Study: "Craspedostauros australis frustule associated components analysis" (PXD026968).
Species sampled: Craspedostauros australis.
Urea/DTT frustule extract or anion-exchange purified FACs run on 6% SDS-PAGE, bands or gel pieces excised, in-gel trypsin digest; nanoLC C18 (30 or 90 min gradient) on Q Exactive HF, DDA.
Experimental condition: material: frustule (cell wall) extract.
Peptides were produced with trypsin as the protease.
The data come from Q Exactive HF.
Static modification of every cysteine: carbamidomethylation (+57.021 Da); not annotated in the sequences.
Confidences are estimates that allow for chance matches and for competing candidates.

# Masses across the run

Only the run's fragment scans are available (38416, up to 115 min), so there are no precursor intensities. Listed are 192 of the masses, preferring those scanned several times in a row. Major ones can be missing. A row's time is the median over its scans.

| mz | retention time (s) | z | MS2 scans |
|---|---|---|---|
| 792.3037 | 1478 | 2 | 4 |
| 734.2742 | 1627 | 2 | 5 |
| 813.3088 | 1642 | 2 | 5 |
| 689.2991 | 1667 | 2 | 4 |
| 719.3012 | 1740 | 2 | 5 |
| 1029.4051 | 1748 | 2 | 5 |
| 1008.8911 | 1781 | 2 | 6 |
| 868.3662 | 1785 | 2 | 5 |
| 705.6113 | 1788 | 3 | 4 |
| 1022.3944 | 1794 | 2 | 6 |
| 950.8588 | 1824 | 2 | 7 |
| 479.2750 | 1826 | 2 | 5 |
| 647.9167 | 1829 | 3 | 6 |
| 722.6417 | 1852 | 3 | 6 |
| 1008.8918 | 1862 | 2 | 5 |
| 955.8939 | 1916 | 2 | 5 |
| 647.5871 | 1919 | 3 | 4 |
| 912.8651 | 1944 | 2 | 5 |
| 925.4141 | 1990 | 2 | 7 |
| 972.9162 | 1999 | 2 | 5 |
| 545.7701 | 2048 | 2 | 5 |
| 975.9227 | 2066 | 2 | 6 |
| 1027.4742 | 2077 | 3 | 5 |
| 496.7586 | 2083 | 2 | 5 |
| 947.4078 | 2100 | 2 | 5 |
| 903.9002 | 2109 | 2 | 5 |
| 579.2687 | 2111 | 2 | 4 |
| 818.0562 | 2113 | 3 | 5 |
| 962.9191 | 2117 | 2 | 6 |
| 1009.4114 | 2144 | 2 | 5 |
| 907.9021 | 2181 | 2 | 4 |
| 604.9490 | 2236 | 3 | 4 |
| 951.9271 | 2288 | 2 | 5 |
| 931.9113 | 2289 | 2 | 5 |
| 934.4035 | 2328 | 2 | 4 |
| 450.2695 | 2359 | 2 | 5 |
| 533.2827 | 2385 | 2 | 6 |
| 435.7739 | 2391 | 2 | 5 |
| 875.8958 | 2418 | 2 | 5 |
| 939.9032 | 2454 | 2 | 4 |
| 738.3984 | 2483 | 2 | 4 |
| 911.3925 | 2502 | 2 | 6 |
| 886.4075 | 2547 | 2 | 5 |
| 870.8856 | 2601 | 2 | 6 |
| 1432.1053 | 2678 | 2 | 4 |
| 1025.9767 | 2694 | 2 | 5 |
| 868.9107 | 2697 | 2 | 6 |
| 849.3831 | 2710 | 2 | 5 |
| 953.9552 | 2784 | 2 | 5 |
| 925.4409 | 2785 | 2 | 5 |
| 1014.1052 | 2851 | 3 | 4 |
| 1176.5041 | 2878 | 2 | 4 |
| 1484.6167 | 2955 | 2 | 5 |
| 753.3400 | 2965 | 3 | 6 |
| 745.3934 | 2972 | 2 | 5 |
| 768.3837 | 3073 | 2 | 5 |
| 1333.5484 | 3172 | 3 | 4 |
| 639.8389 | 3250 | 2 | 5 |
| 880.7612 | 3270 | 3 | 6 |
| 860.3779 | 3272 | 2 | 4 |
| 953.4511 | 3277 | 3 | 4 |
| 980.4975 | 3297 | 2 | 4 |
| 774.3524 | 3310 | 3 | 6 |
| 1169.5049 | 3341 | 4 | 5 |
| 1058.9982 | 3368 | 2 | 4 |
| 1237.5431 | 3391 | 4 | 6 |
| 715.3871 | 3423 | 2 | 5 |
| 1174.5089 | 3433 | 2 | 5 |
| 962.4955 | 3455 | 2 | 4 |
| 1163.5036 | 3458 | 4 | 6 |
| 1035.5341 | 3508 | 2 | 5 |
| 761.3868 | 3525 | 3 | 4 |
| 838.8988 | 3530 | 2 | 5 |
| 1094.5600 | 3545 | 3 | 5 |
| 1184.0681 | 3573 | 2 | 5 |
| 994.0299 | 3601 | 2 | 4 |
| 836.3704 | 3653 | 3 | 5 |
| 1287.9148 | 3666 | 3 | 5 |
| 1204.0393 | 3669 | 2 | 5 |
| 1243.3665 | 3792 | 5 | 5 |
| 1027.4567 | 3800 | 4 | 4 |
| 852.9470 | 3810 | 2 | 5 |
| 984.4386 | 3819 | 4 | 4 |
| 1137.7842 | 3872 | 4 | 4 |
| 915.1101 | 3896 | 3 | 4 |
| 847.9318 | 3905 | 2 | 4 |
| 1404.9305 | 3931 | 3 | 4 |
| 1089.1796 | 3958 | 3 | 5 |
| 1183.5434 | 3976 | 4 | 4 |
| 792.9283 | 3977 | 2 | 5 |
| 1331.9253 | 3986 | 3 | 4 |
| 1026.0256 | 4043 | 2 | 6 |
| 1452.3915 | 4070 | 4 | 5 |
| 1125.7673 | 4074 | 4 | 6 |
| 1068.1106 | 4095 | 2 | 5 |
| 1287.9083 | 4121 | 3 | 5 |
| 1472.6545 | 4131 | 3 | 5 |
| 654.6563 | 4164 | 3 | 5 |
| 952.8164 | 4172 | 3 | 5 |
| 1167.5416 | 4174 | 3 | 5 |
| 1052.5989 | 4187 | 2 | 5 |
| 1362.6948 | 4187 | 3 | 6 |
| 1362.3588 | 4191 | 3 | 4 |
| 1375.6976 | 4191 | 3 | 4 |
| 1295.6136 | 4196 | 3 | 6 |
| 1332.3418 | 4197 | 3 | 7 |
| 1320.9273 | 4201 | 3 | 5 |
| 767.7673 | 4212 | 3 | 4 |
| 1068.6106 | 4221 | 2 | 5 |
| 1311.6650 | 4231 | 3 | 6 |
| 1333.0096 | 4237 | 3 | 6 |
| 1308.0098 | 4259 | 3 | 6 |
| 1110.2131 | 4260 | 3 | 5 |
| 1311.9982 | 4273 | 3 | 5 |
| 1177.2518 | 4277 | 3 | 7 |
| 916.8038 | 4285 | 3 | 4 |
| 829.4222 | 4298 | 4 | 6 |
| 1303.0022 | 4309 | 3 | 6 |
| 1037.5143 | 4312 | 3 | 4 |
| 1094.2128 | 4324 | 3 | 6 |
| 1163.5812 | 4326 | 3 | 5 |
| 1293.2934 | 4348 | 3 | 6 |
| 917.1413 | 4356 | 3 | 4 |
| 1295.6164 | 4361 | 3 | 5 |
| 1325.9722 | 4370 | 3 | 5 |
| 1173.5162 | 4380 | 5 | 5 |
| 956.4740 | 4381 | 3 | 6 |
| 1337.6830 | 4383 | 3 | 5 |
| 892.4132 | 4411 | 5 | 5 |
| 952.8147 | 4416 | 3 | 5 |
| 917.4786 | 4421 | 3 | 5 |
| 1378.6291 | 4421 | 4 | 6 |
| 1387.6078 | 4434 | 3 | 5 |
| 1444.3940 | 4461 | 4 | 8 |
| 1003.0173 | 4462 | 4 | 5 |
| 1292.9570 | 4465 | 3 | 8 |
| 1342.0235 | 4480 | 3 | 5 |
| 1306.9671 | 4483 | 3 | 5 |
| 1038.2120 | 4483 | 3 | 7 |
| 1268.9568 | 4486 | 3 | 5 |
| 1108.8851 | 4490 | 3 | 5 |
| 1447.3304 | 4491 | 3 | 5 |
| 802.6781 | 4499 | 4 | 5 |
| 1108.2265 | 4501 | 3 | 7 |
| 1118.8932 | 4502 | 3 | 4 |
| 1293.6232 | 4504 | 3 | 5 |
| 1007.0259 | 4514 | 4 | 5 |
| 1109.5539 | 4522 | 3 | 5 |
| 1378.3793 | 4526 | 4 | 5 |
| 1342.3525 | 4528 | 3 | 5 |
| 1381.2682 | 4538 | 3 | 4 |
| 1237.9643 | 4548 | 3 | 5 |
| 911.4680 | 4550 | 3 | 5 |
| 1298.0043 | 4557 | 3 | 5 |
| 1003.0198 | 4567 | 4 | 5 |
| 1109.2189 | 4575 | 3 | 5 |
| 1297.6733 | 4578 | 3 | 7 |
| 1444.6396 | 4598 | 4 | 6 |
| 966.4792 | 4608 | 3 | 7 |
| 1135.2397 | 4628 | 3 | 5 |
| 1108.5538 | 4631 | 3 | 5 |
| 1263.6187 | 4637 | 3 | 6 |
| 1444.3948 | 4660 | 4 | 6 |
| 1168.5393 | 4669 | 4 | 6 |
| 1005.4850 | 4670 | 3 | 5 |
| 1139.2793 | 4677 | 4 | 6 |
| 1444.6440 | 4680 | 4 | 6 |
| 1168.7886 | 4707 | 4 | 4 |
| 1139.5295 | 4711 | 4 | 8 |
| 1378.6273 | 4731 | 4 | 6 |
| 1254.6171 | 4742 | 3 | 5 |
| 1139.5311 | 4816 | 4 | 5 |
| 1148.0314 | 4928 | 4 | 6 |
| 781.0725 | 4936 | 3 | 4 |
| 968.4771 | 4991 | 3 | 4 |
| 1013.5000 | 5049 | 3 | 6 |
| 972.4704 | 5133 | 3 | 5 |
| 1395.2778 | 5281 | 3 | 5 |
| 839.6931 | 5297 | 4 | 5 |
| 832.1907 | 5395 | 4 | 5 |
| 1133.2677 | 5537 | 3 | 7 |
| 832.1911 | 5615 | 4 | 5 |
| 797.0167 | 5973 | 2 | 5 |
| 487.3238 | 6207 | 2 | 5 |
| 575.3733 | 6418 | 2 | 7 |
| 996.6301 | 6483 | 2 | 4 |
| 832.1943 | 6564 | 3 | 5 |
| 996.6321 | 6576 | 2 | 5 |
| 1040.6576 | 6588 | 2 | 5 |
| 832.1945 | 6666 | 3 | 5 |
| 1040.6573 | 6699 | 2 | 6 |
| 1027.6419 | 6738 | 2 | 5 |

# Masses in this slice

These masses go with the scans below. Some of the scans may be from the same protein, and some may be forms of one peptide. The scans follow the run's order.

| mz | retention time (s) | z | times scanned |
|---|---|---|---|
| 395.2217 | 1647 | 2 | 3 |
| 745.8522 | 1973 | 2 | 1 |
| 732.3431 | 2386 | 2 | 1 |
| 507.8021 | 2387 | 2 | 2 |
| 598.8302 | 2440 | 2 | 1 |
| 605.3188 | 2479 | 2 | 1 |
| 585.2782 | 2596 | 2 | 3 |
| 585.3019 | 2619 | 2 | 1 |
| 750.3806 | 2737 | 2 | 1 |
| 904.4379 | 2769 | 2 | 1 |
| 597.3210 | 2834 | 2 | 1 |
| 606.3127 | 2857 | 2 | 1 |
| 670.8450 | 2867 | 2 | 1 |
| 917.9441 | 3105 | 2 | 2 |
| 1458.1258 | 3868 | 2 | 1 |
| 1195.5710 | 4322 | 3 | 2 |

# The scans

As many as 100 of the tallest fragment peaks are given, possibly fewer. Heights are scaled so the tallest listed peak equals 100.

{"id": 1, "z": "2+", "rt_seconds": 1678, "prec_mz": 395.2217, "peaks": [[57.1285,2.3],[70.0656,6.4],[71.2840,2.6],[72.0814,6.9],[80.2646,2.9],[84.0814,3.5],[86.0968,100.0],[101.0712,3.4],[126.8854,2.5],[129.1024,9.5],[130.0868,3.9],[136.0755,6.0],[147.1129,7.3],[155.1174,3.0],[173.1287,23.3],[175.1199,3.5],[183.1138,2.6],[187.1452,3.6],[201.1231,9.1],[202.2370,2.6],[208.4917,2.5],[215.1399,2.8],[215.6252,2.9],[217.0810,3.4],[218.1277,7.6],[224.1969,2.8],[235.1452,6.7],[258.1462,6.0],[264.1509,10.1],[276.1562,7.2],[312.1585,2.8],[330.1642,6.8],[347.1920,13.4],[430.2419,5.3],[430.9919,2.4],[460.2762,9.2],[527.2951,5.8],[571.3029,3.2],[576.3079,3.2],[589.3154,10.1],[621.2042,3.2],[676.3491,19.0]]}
Peptide call: LSEIAEK
Confidence in the match: 99%
Labelled peaks: y1 = 147.1129, y2 = 276.1562, y3 = 347.1920, y4 = 460.2762, y5 = 589.3154, y6 = 676.3491, b2 = 201.1231, b3 = 330.1642, y1-H2O = 129.1024, y1-NH3 = 130.0868, y2-H2O = 258.1462, y5-H2O = 571.3029, b2-H2O = 183.1138, b3-H2O = 312.1585, a2 = 173.1287, SE internal = 217.0810, imm(K-NH3) = 84.0814, imm(L/I) = 86.0968

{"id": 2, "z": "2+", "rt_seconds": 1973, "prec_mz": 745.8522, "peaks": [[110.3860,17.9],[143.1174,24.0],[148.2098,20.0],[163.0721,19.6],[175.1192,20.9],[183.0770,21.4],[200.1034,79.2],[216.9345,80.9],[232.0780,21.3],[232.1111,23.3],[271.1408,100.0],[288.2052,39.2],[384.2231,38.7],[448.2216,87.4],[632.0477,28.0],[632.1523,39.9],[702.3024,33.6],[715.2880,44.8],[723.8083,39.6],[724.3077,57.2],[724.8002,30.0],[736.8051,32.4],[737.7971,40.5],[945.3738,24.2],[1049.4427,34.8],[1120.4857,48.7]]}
Peptide call: AQAVASGDNDLPM(ox)GK as its M+1 isotope
Confidence in the match: 90%
Labelled peaks: y4 = 448.2216, y10 = 1049.4427, y11 = 1120.4857, b2 = 200.1034, b3 = 271.1408, y4-CH4SO = 384.2231, b2-NH3 = 183.0770

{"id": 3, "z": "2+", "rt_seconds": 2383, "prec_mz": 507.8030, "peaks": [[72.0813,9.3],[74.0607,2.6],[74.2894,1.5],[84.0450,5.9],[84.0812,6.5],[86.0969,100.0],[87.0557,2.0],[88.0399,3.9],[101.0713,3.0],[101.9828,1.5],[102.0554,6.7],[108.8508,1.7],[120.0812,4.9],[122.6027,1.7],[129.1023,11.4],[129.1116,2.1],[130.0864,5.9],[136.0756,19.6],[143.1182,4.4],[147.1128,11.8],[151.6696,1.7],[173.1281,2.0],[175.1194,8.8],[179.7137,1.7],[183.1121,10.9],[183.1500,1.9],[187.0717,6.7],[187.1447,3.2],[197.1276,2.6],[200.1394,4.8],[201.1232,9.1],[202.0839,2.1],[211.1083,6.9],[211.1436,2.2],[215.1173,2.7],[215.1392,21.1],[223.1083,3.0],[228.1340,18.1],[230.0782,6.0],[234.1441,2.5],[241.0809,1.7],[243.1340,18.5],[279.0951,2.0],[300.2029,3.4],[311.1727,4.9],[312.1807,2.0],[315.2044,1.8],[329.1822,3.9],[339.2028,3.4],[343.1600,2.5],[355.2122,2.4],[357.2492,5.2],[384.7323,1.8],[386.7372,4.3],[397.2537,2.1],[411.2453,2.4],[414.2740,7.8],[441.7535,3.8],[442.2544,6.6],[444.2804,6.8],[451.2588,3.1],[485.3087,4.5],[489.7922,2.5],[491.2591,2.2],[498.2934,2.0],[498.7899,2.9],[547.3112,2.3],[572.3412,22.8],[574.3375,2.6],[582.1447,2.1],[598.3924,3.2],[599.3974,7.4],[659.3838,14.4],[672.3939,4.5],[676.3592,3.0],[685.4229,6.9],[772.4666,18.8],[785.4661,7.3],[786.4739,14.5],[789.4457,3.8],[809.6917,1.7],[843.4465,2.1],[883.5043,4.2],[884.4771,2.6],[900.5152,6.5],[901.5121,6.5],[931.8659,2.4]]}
Peptide call: INTISAGPLK as its M+1 isotope
Confidence in the match: 99%
Labelled peaks: y1 = 147.1128, y3 = 357.2492, y4 = 414.2740, y5 = 485.3087, y6 = 572.3412, y7 = 685.4229, y8 = 786.4739, y9 = 900.5152, b2 = 228.1340, b3 = 329.1822, y1-H2O = 129.1023, y1-NH3 = 130.0864, y8-H2O(2+) = 384.7323, y9-H2O(2+) = 441.7535, b2-NH3 = 211.1083, b3-H2O = 311.1727, a2 = 200.1394, precursor-H2O(2+) = 498.2934, precursor-NH3(2+) = 498.7899, IS-CO internal = 173.1281, IS-H2O internal = 183.1121, PL-CO internal = 183.1500, TI-CO internal = 187.1447, TI-H2O internal = 197.1276, IS internal = 201.1232, PL internal = 211.1436, TI internal = 215.1392, AGPL internal = 339.2028, imm(T) = 74.0607, imm(K-NH3) = 84.0812, imm(L/I) = 86.0969, imm(N) = 87.0557, y9-H2O(2+) M+1 = 442.2544, y9 M+1 = 901.5121

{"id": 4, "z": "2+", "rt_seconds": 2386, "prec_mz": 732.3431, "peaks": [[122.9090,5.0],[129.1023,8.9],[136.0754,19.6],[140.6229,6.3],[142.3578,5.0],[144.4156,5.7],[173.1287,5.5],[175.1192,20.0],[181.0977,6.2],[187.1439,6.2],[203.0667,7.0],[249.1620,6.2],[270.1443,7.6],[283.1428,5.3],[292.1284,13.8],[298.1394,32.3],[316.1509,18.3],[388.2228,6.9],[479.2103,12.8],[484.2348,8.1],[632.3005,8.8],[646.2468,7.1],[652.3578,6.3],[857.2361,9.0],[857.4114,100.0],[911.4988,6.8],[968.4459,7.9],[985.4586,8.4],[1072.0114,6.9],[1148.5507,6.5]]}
Peptide call: DSLYQPGAGADVDR
Confidence in the match: 90%
Labelled peaks: y1 = 175.1192, y6 = 632.3005, y9 = 857.4114, b2 = 203.0667, b3 = 316.1509, b4 = 479.2103, y10-NH3 = 968.4459, y10-H2O(2+) = 484.2348, b3-H2O = 298.1394, QPG internal = 283.1428, YQ internal = 292.1284, imm(Y) = 136.0754

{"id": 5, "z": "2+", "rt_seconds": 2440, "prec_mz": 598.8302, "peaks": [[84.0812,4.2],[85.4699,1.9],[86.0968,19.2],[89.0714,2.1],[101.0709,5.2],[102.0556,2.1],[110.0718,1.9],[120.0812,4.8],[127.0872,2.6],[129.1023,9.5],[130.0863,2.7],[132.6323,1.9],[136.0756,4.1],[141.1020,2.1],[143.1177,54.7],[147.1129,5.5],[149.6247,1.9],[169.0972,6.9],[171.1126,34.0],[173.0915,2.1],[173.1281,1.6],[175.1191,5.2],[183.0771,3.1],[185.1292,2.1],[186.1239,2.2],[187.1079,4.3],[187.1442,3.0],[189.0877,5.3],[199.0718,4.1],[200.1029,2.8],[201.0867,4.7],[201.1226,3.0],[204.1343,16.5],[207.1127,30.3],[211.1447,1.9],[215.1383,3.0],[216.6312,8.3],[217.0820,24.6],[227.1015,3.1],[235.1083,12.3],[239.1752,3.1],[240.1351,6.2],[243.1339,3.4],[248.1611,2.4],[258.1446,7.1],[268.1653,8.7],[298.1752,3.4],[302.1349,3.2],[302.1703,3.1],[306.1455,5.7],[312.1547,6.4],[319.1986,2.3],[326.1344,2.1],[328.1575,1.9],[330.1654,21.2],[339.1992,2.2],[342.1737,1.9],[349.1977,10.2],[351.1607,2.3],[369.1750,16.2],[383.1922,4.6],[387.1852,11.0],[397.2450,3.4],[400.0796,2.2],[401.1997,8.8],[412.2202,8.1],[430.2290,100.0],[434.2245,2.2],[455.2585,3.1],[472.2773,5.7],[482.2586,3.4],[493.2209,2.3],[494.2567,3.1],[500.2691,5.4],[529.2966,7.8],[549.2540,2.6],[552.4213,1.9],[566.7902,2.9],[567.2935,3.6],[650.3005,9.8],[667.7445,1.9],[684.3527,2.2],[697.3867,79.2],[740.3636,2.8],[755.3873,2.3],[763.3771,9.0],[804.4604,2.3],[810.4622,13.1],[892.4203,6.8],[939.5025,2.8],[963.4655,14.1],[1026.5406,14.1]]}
Peptide call: AVSELPAVPEGK
Confidence in the match: 99%
Labelled peaks: y1 = 147.1129, y2 = 204.1343, y4 = 430.2290, y5 = 529.2966, y7 = 697.3867, y7(2+) = 349.1977, y8 = 810.4622, y9 = 939.5025, y10 = 1026.5406, b2 = 171.1126, b3 = 258.1446, b4 = 387.1852, b5 = 500.2691, y1-H2O = 129.1023, y1-NH3 = 130.0863, y2-H2O = 186.1239, y2-NH3 = 187.1079, y4-H2O = 412.2202, b3-H2O = 240.1351, b4-H2O = 369.1750, b5-H2O = 482.2586, a2 = 143.1177, a5 = 472.2773, PA-CO internal = 141.1020, PA internal = 169.0972, SE-CO internal = 189.0877, SE-H2O internal = 199.0718, LP internal = 211.1447, EL-CO internal = 215.1383, SE internal = 217.0820, PE internal = 227.1015, EL internal = 243.1339, PAV internal = 268.1653, SEL-H2O internal = 312.1547, SEL internal = 330.1654, VPEG internal = 383.1922, PAVPE internal = 494.2567, imm(K-NH3) = 84.0812, imm(L/I) = 86.0968, imm(E) = 102.0556

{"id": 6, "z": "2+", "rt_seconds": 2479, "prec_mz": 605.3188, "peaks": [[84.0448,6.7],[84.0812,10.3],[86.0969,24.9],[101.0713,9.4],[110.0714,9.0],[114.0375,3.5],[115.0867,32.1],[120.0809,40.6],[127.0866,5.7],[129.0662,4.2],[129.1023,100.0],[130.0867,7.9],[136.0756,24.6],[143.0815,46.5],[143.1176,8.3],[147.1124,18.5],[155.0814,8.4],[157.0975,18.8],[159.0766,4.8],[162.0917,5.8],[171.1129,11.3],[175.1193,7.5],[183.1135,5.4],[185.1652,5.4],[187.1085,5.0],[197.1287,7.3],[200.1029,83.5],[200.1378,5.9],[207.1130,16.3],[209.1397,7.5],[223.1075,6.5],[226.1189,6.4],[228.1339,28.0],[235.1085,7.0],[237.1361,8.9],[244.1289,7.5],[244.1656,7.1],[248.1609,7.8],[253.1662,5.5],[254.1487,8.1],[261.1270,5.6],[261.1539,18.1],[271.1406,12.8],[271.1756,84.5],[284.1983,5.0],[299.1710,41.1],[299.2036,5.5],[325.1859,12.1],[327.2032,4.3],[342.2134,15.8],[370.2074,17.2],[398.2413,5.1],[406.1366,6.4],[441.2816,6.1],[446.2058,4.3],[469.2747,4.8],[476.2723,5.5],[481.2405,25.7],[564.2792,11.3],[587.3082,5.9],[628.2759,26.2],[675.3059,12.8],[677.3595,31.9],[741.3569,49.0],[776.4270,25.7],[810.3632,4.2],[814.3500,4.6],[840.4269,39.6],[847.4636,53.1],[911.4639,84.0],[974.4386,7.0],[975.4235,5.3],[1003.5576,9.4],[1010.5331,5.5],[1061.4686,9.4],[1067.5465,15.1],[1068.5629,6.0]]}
Peptide call: AAGVAVLM(ox)GYNK
Confidence in the match: 99%
Labelled peaks: y1 = 147.1124, y2 = 261.1539, y4 = 481.2405, y5 = 628.2759, y6 = 741.3569, y7 = 840.4269, y8 = 911.4639, y9 = 1010.5331, y10 = 1067.5465, b2 = 143.0815, b3 = 200.1029, b4 = 299.1710, b5 = 370.2074, b6 = 469.2747, y1-H2O = 129.1023, y1-NH3 = 130.0867, y2-NH3 = 244.1289, y5-CH4SO = 564.2792, y6-CH4SO = 677.3595, y7-CH4SO = 776.4270, y8-CH4SO = 847.4636, y10-CH4SO = 1003.5576, a2 = 115.0867, a4 = 271.1756, a5 = 342.2134, a6 = 441.2816, AG-CO internal = 101.0713, AG internal = 129.0662, VA-CO internal = 143.1176, GV internal = 157.0975, VA internal = 171.1129, AGV internal = 228.1339, LM(ox) internal = 261.1270, AVL internal = 284.1983, GVAV internal = 327.2032, imm(K-NH3) = 84.0812, imm(L/I) = 86.0969, imm(Y) = 136.0756

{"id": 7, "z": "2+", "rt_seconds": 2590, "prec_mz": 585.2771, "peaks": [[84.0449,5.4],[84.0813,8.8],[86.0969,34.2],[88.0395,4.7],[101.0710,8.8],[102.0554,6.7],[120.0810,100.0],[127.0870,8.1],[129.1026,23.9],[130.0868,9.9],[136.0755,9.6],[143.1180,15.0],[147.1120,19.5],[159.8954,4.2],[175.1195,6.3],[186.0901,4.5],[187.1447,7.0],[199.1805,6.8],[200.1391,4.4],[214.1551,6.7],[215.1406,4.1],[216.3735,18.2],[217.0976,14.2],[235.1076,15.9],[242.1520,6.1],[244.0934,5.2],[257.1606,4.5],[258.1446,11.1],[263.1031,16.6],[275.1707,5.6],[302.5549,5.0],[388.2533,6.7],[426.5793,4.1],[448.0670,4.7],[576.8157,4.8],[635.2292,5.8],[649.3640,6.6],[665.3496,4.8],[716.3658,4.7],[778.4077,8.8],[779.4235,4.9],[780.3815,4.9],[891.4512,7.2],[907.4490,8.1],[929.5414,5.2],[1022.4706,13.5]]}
Peptide call: FDEENFIQK
Confidence in the match: 99%
Labelled peaks: y1 = 147.1120, y2 = 275.1707, y3 = 388.2533, y5 = 649.3640, y6 = 778.4077, y7 = 907.4490, y8 = 1022.4706, b2 = 263.1031, b5 = 635.2292, y1-H2O = 129.1026, y1-NH3 = 130.0868, y2-H2O = 257.1606, y2-NH3 = 258.1446, a2 = 235.1076, EN internal = 244.0934, imm(E-H2O) = 84.0449, imm(K-NH3) = 84.0813, imm(L/I) = 86.0969, imm(D) = 88.0395, imm(Q) = 101.0710, imm(E) = 102.0554, imm(F) = 120.0810

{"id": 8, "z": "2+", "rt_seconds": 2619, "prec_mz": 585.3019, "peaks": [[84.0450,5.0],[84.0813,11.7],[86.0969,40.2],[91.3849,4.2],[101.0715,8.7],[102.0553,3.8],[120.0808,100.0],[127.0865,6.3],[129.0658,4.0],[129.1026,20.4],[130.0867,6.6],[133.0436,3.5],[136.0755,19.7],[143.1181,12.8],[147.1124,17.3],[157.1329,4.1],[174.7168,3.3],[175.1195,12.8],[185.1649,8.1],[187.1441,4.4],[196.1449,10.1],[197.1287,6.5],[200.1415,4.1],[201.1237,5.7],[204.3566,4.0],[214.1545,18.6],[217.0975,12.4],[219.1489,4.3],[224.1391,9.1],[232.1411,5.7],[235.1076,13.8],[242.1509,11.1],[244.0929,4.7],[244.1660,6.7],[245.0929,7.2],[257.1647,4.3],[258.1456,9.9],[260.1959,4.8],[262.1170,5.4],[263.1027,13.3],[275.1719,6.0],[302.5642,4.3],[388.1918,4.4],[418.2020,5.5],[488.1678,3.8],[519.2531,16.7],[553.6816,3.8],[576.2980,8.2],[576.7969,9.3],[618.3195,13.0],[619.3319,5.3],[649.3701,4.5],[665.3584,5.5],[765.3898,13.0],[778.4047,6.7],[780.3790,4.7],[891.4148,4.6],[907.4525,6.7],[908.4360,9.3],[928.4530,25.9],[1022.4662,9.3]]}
Peptide call: QIYFVTGEGR
Confidence in the match: 99%
Labelled peaks: y1 = 175.1195, y2 = 232.1411, y4 = 418.2020, y5 = 519.2531, y6 = 618.3195, y7 = 765.3898, y8 = 928.4530, b2 = 242.1509, b2-H2O = 224.1391, b3-NH3 = 388.1918, a1 = 101.0715, a2 = 214.1545, precursor-H2O(2+) = 576.2980, VT internal = 201.1237, GEG internal = 244.0929, VTG internal = 258.1456, imm(E-H2O) = 84.0450, imm(L/I) = 86.0969, imm(E) = 102.0553, imm(F) = 120.0808, imm(Y) = 136.0755, precursor-H2O(2+) M+1 = 576.7969

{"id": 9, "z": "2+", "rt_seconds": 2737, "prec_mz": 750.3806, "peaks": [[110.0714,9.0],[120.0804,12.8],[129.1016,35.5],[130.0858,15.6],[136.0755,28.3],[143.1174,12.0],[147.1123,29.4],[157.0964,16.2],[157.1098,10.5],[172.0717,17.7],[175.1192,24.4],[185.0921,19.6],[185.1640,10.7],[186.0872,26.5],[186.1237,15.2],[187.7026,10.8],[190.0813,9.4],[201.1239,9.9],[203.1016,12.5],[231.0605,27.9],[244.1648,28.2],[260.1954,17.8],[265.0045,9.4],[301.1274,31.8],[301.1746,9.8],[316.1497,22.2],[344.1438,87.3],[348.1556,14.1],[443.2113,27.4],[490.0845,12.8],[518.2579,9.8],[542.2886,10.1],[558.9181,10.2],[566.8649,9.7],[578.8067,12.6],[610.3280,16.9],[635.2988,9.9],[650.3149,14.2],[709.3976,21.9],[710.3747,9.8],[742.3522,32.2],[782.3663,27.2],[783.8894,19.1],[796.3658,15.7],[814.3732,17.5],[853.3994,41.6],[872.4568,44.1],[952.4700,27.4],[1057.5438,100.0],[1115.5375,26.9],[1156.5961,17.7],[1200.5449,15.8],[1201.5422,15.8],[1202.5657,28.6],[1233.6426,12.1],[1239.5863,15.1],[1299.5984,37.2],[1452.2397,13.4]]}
Peptide call: DDLVGQYVGHTAPK
Confidence in the match: 99%
Labelled peaks: y1 = 147.1123, y2 = 244.1648, y6 = 610.3280, y7 = 709.3976, y8 = 872.4568, y10 = 1057.5438, y11 = 1156.5961, y11(2+) = 578.8067, b2 = 231.0605, b3 = 344.1438, b4 = 443.2113, y1-H2O = 129.1016, y1-NH3 = 130.0858, a3 = 316.1497, VG internal = 157.0964, GQ internal = 186.0872, imm(H) = 110.0714, imm(Y) = 136.0755

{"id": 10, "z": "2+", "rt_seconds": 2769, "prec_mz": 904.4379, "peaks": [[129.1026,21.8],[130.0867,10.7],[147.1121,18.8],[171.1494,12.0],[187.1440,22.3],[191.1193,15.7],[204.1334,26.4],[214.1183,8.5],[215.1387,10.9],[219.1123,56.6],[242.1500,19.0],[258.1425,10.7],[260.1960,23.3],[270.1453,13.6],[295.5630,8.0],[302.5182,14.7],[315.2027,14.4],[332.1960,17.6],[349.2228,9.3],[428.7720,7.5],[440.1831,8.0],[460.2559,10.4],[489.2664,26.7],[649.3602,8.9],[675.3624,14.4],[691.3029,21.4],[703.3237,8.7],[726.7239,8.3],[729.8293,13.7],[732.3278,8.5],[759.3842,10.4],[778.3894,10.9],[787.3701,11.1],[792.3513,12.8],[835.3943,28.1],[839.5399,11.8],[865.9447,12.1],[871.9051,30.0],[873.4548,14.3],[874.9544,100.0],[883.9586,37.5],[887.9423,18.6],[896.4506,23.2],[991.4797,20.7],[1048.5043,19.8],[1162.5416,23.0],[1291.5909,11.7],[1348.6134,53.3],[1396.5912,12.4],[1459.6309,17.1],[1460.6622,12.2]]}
Peptide call: FAIQGENGGVCSVNDLK
Confidence in the match: 99%
Labelled peaks: y1 = 147.1121, y2 = 260.1960, y4 = 489.2664, y6 = 675.3624, y7 = 835.3943, y9 = 991.4797, y10 = 1048.5043, y11 = 1162.5416, y12 = 1291.5909, y13 = 1348.6134, b2 = 219.1123, b3 = 332.1960, b4 = 460.2559, y1-H2O = 129.1026, y1-NH3 = 130.0867, y14-NH3 = 1459.6309, y14-H2O(2+) = 729.8293, a2 = 191.1193, GGV internal = 214.1183

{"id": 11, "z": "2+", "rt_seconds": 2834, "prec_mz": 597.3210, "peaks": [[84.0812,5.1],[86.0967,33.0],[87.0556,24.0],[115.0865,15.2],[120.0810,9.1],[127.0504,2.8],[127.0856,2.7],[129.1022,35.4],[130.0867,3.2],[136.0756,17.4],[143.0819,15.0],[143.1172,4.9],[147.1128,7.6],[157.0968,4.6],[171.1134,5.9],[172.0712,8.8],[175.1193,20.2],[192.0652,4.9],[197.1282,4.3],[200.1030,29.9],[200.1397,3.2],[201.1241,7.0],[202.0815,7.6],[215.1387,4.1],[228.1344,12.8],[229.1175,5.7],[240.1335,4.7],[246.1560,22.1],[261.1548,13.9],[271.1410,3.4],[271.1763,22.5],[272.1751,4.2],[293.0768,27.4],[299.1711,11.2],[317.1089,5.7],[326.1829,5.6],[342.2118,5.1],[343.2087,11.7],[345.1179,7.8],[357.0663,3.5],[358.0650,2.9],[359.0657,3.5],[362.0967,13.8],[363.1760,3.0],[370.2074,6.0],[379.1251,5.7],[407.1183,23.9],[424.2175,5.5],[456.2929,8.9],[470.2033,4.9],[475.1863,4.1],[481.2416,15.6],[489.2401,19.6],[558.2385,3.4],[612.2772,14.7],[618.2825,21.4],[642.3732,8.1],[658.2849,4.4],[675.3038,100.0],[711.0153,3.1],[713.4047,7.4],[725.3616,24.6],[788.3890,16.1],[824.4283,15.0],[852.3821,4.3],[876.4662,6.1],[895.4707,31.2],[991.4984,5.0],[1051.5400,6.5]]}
Relative to scan 6, this peptide measures about 16.00 Da lighter. Shared peaks include scan 6's b2, b3, b4, b5, y1, y2 and y4. Moved by the same mass: scan 6's y5 to 612.2772, y6 to 725.3616, y7 to 824.4283, y8 to 895.4707.
Peptide call: AAGVAVLMGYNK
Confidence in the match: 99%
Labelled peaks: y1 = 147.1128, y2 = 261.1548, y3 = 424.2175, y4 = 481.2416, y5 = 612.2772, y6 = 725.3616, y7 = 824.4283, y8 = 895.4707, b2 = 143.0819, b3 = 200.1030, b4 = 299.1711, b5 = 370.2074, b8 = 713.4047, y1-H2O = 129.1022, y1-NH3 = 130.0867, a2 = 115.0865, a4 = 271.1763, a5 = 342.2118, AGV internal = 228.1344, imm(K-NH3) = 84.0812, imm(L/I) = 86.0967, imm(N) = 87.0556, imm(Y) = 136.0756

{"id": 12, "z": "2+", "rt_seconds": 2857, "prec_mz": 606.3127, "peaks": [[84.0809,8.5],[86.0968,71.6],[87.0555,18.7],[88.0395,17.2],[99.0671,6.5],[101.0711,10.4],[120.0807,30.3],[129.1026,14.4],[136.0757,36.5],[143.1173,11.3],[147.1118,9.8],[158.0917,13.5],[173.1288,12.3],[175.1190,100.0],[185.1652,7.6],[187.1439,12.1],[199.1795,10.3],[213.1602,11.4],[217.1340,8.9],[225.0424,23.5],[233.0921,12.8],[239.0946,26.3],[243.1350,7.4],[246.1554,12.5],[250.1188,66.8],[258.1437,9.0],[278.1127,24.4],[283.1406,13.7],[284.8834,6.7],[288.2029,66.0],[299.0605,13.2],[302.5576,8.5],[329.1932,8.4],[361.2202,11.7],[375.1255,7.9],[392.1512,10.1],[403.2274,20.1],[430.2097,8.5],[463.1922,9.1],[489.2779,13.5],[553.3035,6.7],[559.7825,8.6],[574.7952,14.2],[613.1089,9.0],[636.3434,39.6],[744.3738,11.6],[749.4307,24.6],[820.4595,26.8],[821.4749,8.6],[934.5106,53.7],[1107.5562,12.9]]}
Peptide call: NYNALFQSVR
Confidence in the match: 99%
Labelled peaks: y1 = 175.1190, y3 = 361.2202, y4 = 489.2779, y5 = 636.3434, y6 = 749.4307, y7 = 820.4595, y8 = 934.5106, b2 = 278.1127, b3 = 392.1512, b4 = 463.1922, y1-NH3 = 158.0917, b3-NH3 = 375.1255, a1 = 87.0555, a2 = 250.1188, imm(L/I) = 86.0968, imm(Q) = 101.0711, imm(F) = 120.0807, imm(Y) = 136.0757

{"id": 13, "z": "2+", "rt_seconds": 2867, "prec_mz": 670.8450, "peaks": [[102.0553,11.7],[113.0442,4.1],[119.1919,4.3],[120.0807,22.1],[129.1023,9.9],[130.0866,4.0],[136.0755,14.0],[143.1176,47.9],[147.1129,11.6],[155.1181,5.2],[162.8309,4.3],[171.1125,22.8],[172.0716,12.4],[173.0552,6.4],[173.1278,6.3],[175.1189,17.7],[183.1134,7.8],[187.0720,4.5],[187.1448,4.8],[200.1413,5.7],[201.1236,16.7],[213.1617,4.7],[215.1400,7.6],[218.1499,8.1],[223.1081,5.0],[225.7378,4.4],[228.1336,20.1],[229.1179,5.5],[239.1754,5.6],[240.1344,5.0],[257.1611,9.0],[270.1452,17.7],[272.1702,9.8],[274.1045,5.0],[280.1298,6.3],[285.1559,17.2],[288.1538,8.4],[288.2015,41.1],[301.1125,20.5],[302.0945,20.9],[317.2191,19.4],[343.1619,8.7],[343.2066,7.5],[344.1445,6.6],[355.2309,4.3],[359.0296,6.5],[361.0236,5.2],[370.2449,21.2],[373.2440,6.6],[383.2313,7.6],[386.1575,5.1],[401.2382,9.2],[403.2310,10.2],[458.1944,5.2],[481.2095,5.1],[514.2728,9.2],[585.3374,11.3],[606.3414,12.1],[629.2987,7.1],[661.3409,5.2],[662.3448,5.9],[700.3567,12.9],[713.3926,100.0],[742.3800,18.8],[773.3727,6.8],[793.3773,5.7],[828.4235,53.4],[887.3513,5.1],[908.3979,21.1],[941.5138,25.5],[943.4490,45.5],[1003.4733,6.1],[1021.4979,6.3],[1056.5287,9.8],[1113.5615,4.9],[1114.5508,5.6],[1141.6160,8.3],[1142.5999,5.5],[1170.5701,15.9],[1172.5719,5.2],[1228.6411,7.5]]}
Peptide call: GLGGLDDPNVDLR
Confidence in the match: 99%
Labelled peaks: y1 = 175.1189, y2 = 288.2015, y3 = 403.2310, y6 = 713.3926, y7 = 828.4235, y8 = 943.4490, y9 = 1056.5287, y10 = 1113.5615, y11 = 1170.5701, b2 = 171.1125, b3 = 228.1336, b4 = 285.1559, a2 = 143.1176, a3 = 200.1413, a4 = 257.1611, LD-CO internal = 201.1236, LD internal = 229.1179, GGLD internal = 343.1619, LDD internal = 344.1445

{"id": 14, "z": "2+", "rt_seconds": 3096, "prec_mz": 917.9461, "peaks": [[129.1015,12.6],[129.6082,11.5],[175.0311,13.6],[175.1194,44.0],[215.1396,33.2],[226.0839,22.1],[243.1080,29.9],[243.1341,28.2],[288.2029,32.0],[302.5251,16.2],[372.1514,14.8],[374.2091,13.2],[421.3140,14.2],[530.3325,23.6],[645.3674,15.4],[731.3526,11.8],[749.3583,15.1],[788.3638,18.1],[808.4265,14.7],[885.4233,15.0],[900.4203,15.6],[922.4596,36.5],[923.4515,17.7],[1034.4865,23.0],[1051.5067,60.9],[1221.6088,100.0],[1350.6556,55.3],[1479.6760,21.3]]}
Peptide call: IENQEGLENYDEILR
Confidence in the match: 99%
Labelled peaks: y1 = 175.1194, y2 = 288.2029, y4 = 530.3325, y5 = 645.3674, y6 = 808.4265, y7 = 922.4596, y8 = 1051.5067, y10 = 1221.6088, y11 = 1350.6556, b2 = 243.1341, y8-NH3 = 1034.4865, y12-NH3(2+) = 731.3526, y13-NH3(2+) = 788.3638, a2 = 215.1396, NQ internal = 243.1080, ENQ internal = 372.1514

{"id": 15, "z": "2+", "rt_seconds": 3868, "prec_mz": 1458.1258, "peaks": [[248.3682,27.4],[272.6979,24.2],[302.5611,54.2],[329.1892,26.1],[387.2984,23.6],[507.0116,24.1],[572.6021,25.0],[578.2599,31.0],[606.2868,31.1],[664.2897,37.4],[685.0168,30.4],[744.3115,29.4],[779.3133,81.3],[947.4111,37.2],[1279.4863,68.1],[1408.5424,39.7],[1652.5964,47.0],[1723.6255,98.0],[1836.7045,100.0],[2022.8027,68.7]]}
Peptide call: DIDSYNALSVLADEEANEDEDESGWK as its M+1 isotope
Confidence in the match: 90%
Labelled peaks: y5 = 606.2868, y11 = 1279.4863, y12 = 1408.5424, y14 = 1652.5964, y15 = 1723.6255, y16 = 1836.7045, y18 = 2022.8027, b7 = 779.3133

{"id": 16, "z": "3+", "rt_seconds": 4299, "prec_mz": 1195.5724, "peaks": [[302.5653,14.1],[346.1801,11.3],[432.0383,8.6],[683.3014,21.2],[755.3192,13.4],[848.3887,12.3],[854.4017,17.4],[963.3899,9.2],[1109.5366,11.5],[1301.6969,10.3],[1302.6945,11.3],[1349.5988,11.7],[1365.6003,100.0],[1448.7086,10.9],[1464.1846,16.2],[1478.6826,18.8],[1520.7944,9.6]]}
Peptide call: GLVDSGEPFVFKPN(deam)GEADFVIPTGFDTGTGADNGR
Confidence in the match: 50%
Not ruled out: GLVDSGEPFVFKPNGEADFVIPTGFDTGTGADNGR as its M+1 isotope, probability 10%
Either deamidation, or the instrument picked a heavier isotope.
Labelled peaks, assuming the first: y3 = 346.1801, y9 = 848.3887, y14 = 1365.6003, y14(2+) = 683.3014, y15 = 1478.6826, y28(2+) = 1464.1846, y17-NH3(2+) = 854.4017

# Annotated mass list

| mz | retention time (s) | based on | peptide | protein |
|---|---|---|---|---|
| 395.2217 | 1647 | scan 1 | LSEIAEK | Uncharacterized protein (A0A7R9ZJ84) |
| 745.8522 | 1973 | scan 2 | AQAVASGDNDLPM(ox)GK as its M+1 isotope | Molecular chaperone HtpG (A0A7R9ZJY6) |
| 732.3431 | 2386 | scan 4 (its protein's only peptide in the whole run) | DSLYQPGAGADVDR | Oxygen-evolving enhancer protein 3 (A0A6T6HP88) (rests on one peptide) |
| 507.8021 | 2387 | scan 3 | INTISAGPLK as its M+1 isotope | Enoyl-[acyl-carrier-protein] reductase (NADH) (A0A7R9ZNN3) |
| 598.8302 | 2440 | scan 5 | AVSELPAVPEGK | Gfo/Idh/MocA-like oxidoreductase N-terminal domain-containing protein (A0A7R9WWM5) |
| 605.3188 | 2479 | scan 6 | AAGVAVLM(ox)GYNK | Gfo/Idh/MocA-like oxidoreductase N-terminal domain-containing protein (A0A7R9WWM5) |
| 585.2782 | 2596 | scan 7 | FDEENFIQK | Uncharacterized protein (A0A7R9ZJ84) |
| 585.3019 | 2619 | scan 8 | QIYFVTGEGR | Molecular chaperone HtpG (A0A7R9ZJY6) |
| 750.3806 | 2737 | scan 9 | DDLVGQYVGHTAPK | AAA+ ATPase domain-containing protein (A0A6T6GNY0) |
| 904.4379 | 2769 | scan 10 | FAIQGENGGVCSVNDLK | AAA+ ATPase domain-containing protein (A0A6T6GNY0) |
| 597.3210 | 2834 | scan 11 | AAGVAVLMGYNK | Gfo/Idh/MocA-like oxidoreductase N-terminal domain-containing protein (A0A7R9WWM5) |
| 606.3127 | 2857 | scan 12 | NYNALFQSVR | Pyruvate kinase (A0A7R9WTD5) |
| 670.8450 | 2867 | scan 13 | GLGGLDDPNVDLR | Uncharacterized protein (A0A7R9X0I5) |
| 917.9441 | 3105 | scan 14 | IENQEGLENYDEILR | Pyruvate kinase (A0A7R9WTD5) |
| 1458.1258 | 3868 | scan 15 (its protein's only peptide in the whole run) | DIDSYNALSVLADEEANEDEDESGWK as its M+1 isotope | Transmembrane 9 superfamily member (A0A7R9ZT62) (rests on one peptide) |
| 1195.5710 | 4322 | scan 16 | GLVDSGEPFVFKPN(deam)GEADFVIPTGFDTGTGADNGR (only a guess) | Uncharacterized protein (A0A7R9ZJ84), if the peptide is right |

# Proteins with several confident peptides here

- Scans 1 and 7: 2 peptides of Uncharacterized protein (CAUS1442_LOCUS904, A0A7R9ZJ84). These scans cover residues 76-84 and 143-149 of its 310 residues. Scan 16 may belong here too.
- Scans 2 and 8: 2 peptides of Molecular chaperone HtpG (CAUS1442_LOCUS1479, A0A7R9ZJY6). These scans cover residues 17-26 and 145-159 of its 214 residues.
- Scans 5, 6 and 11: 2 peptides of Gfo/Idh/MocA-like oxidoreductase N-terminal domain-containing protein (CAUS1442_LOCUS9653, A0A7R9WWM5). These scans cover residues 60-71 and 121-132 of its 188 residues.
- Scans 9 and 10: 2 peptides of AAA+ ATPase domain-containing protein (CAUS1442_LOCUS10645, A0A6T6GNY0). These scans cover residues 69-82 and 231-247 of its 272 residues.
- Scans 12 and 14: 2 peptides of Pyruvate kinase (CAUS1442_LOCUS5271, A0A7R9WTD5). These scans cover residues 254-268 and 373-382 of its 548 residues.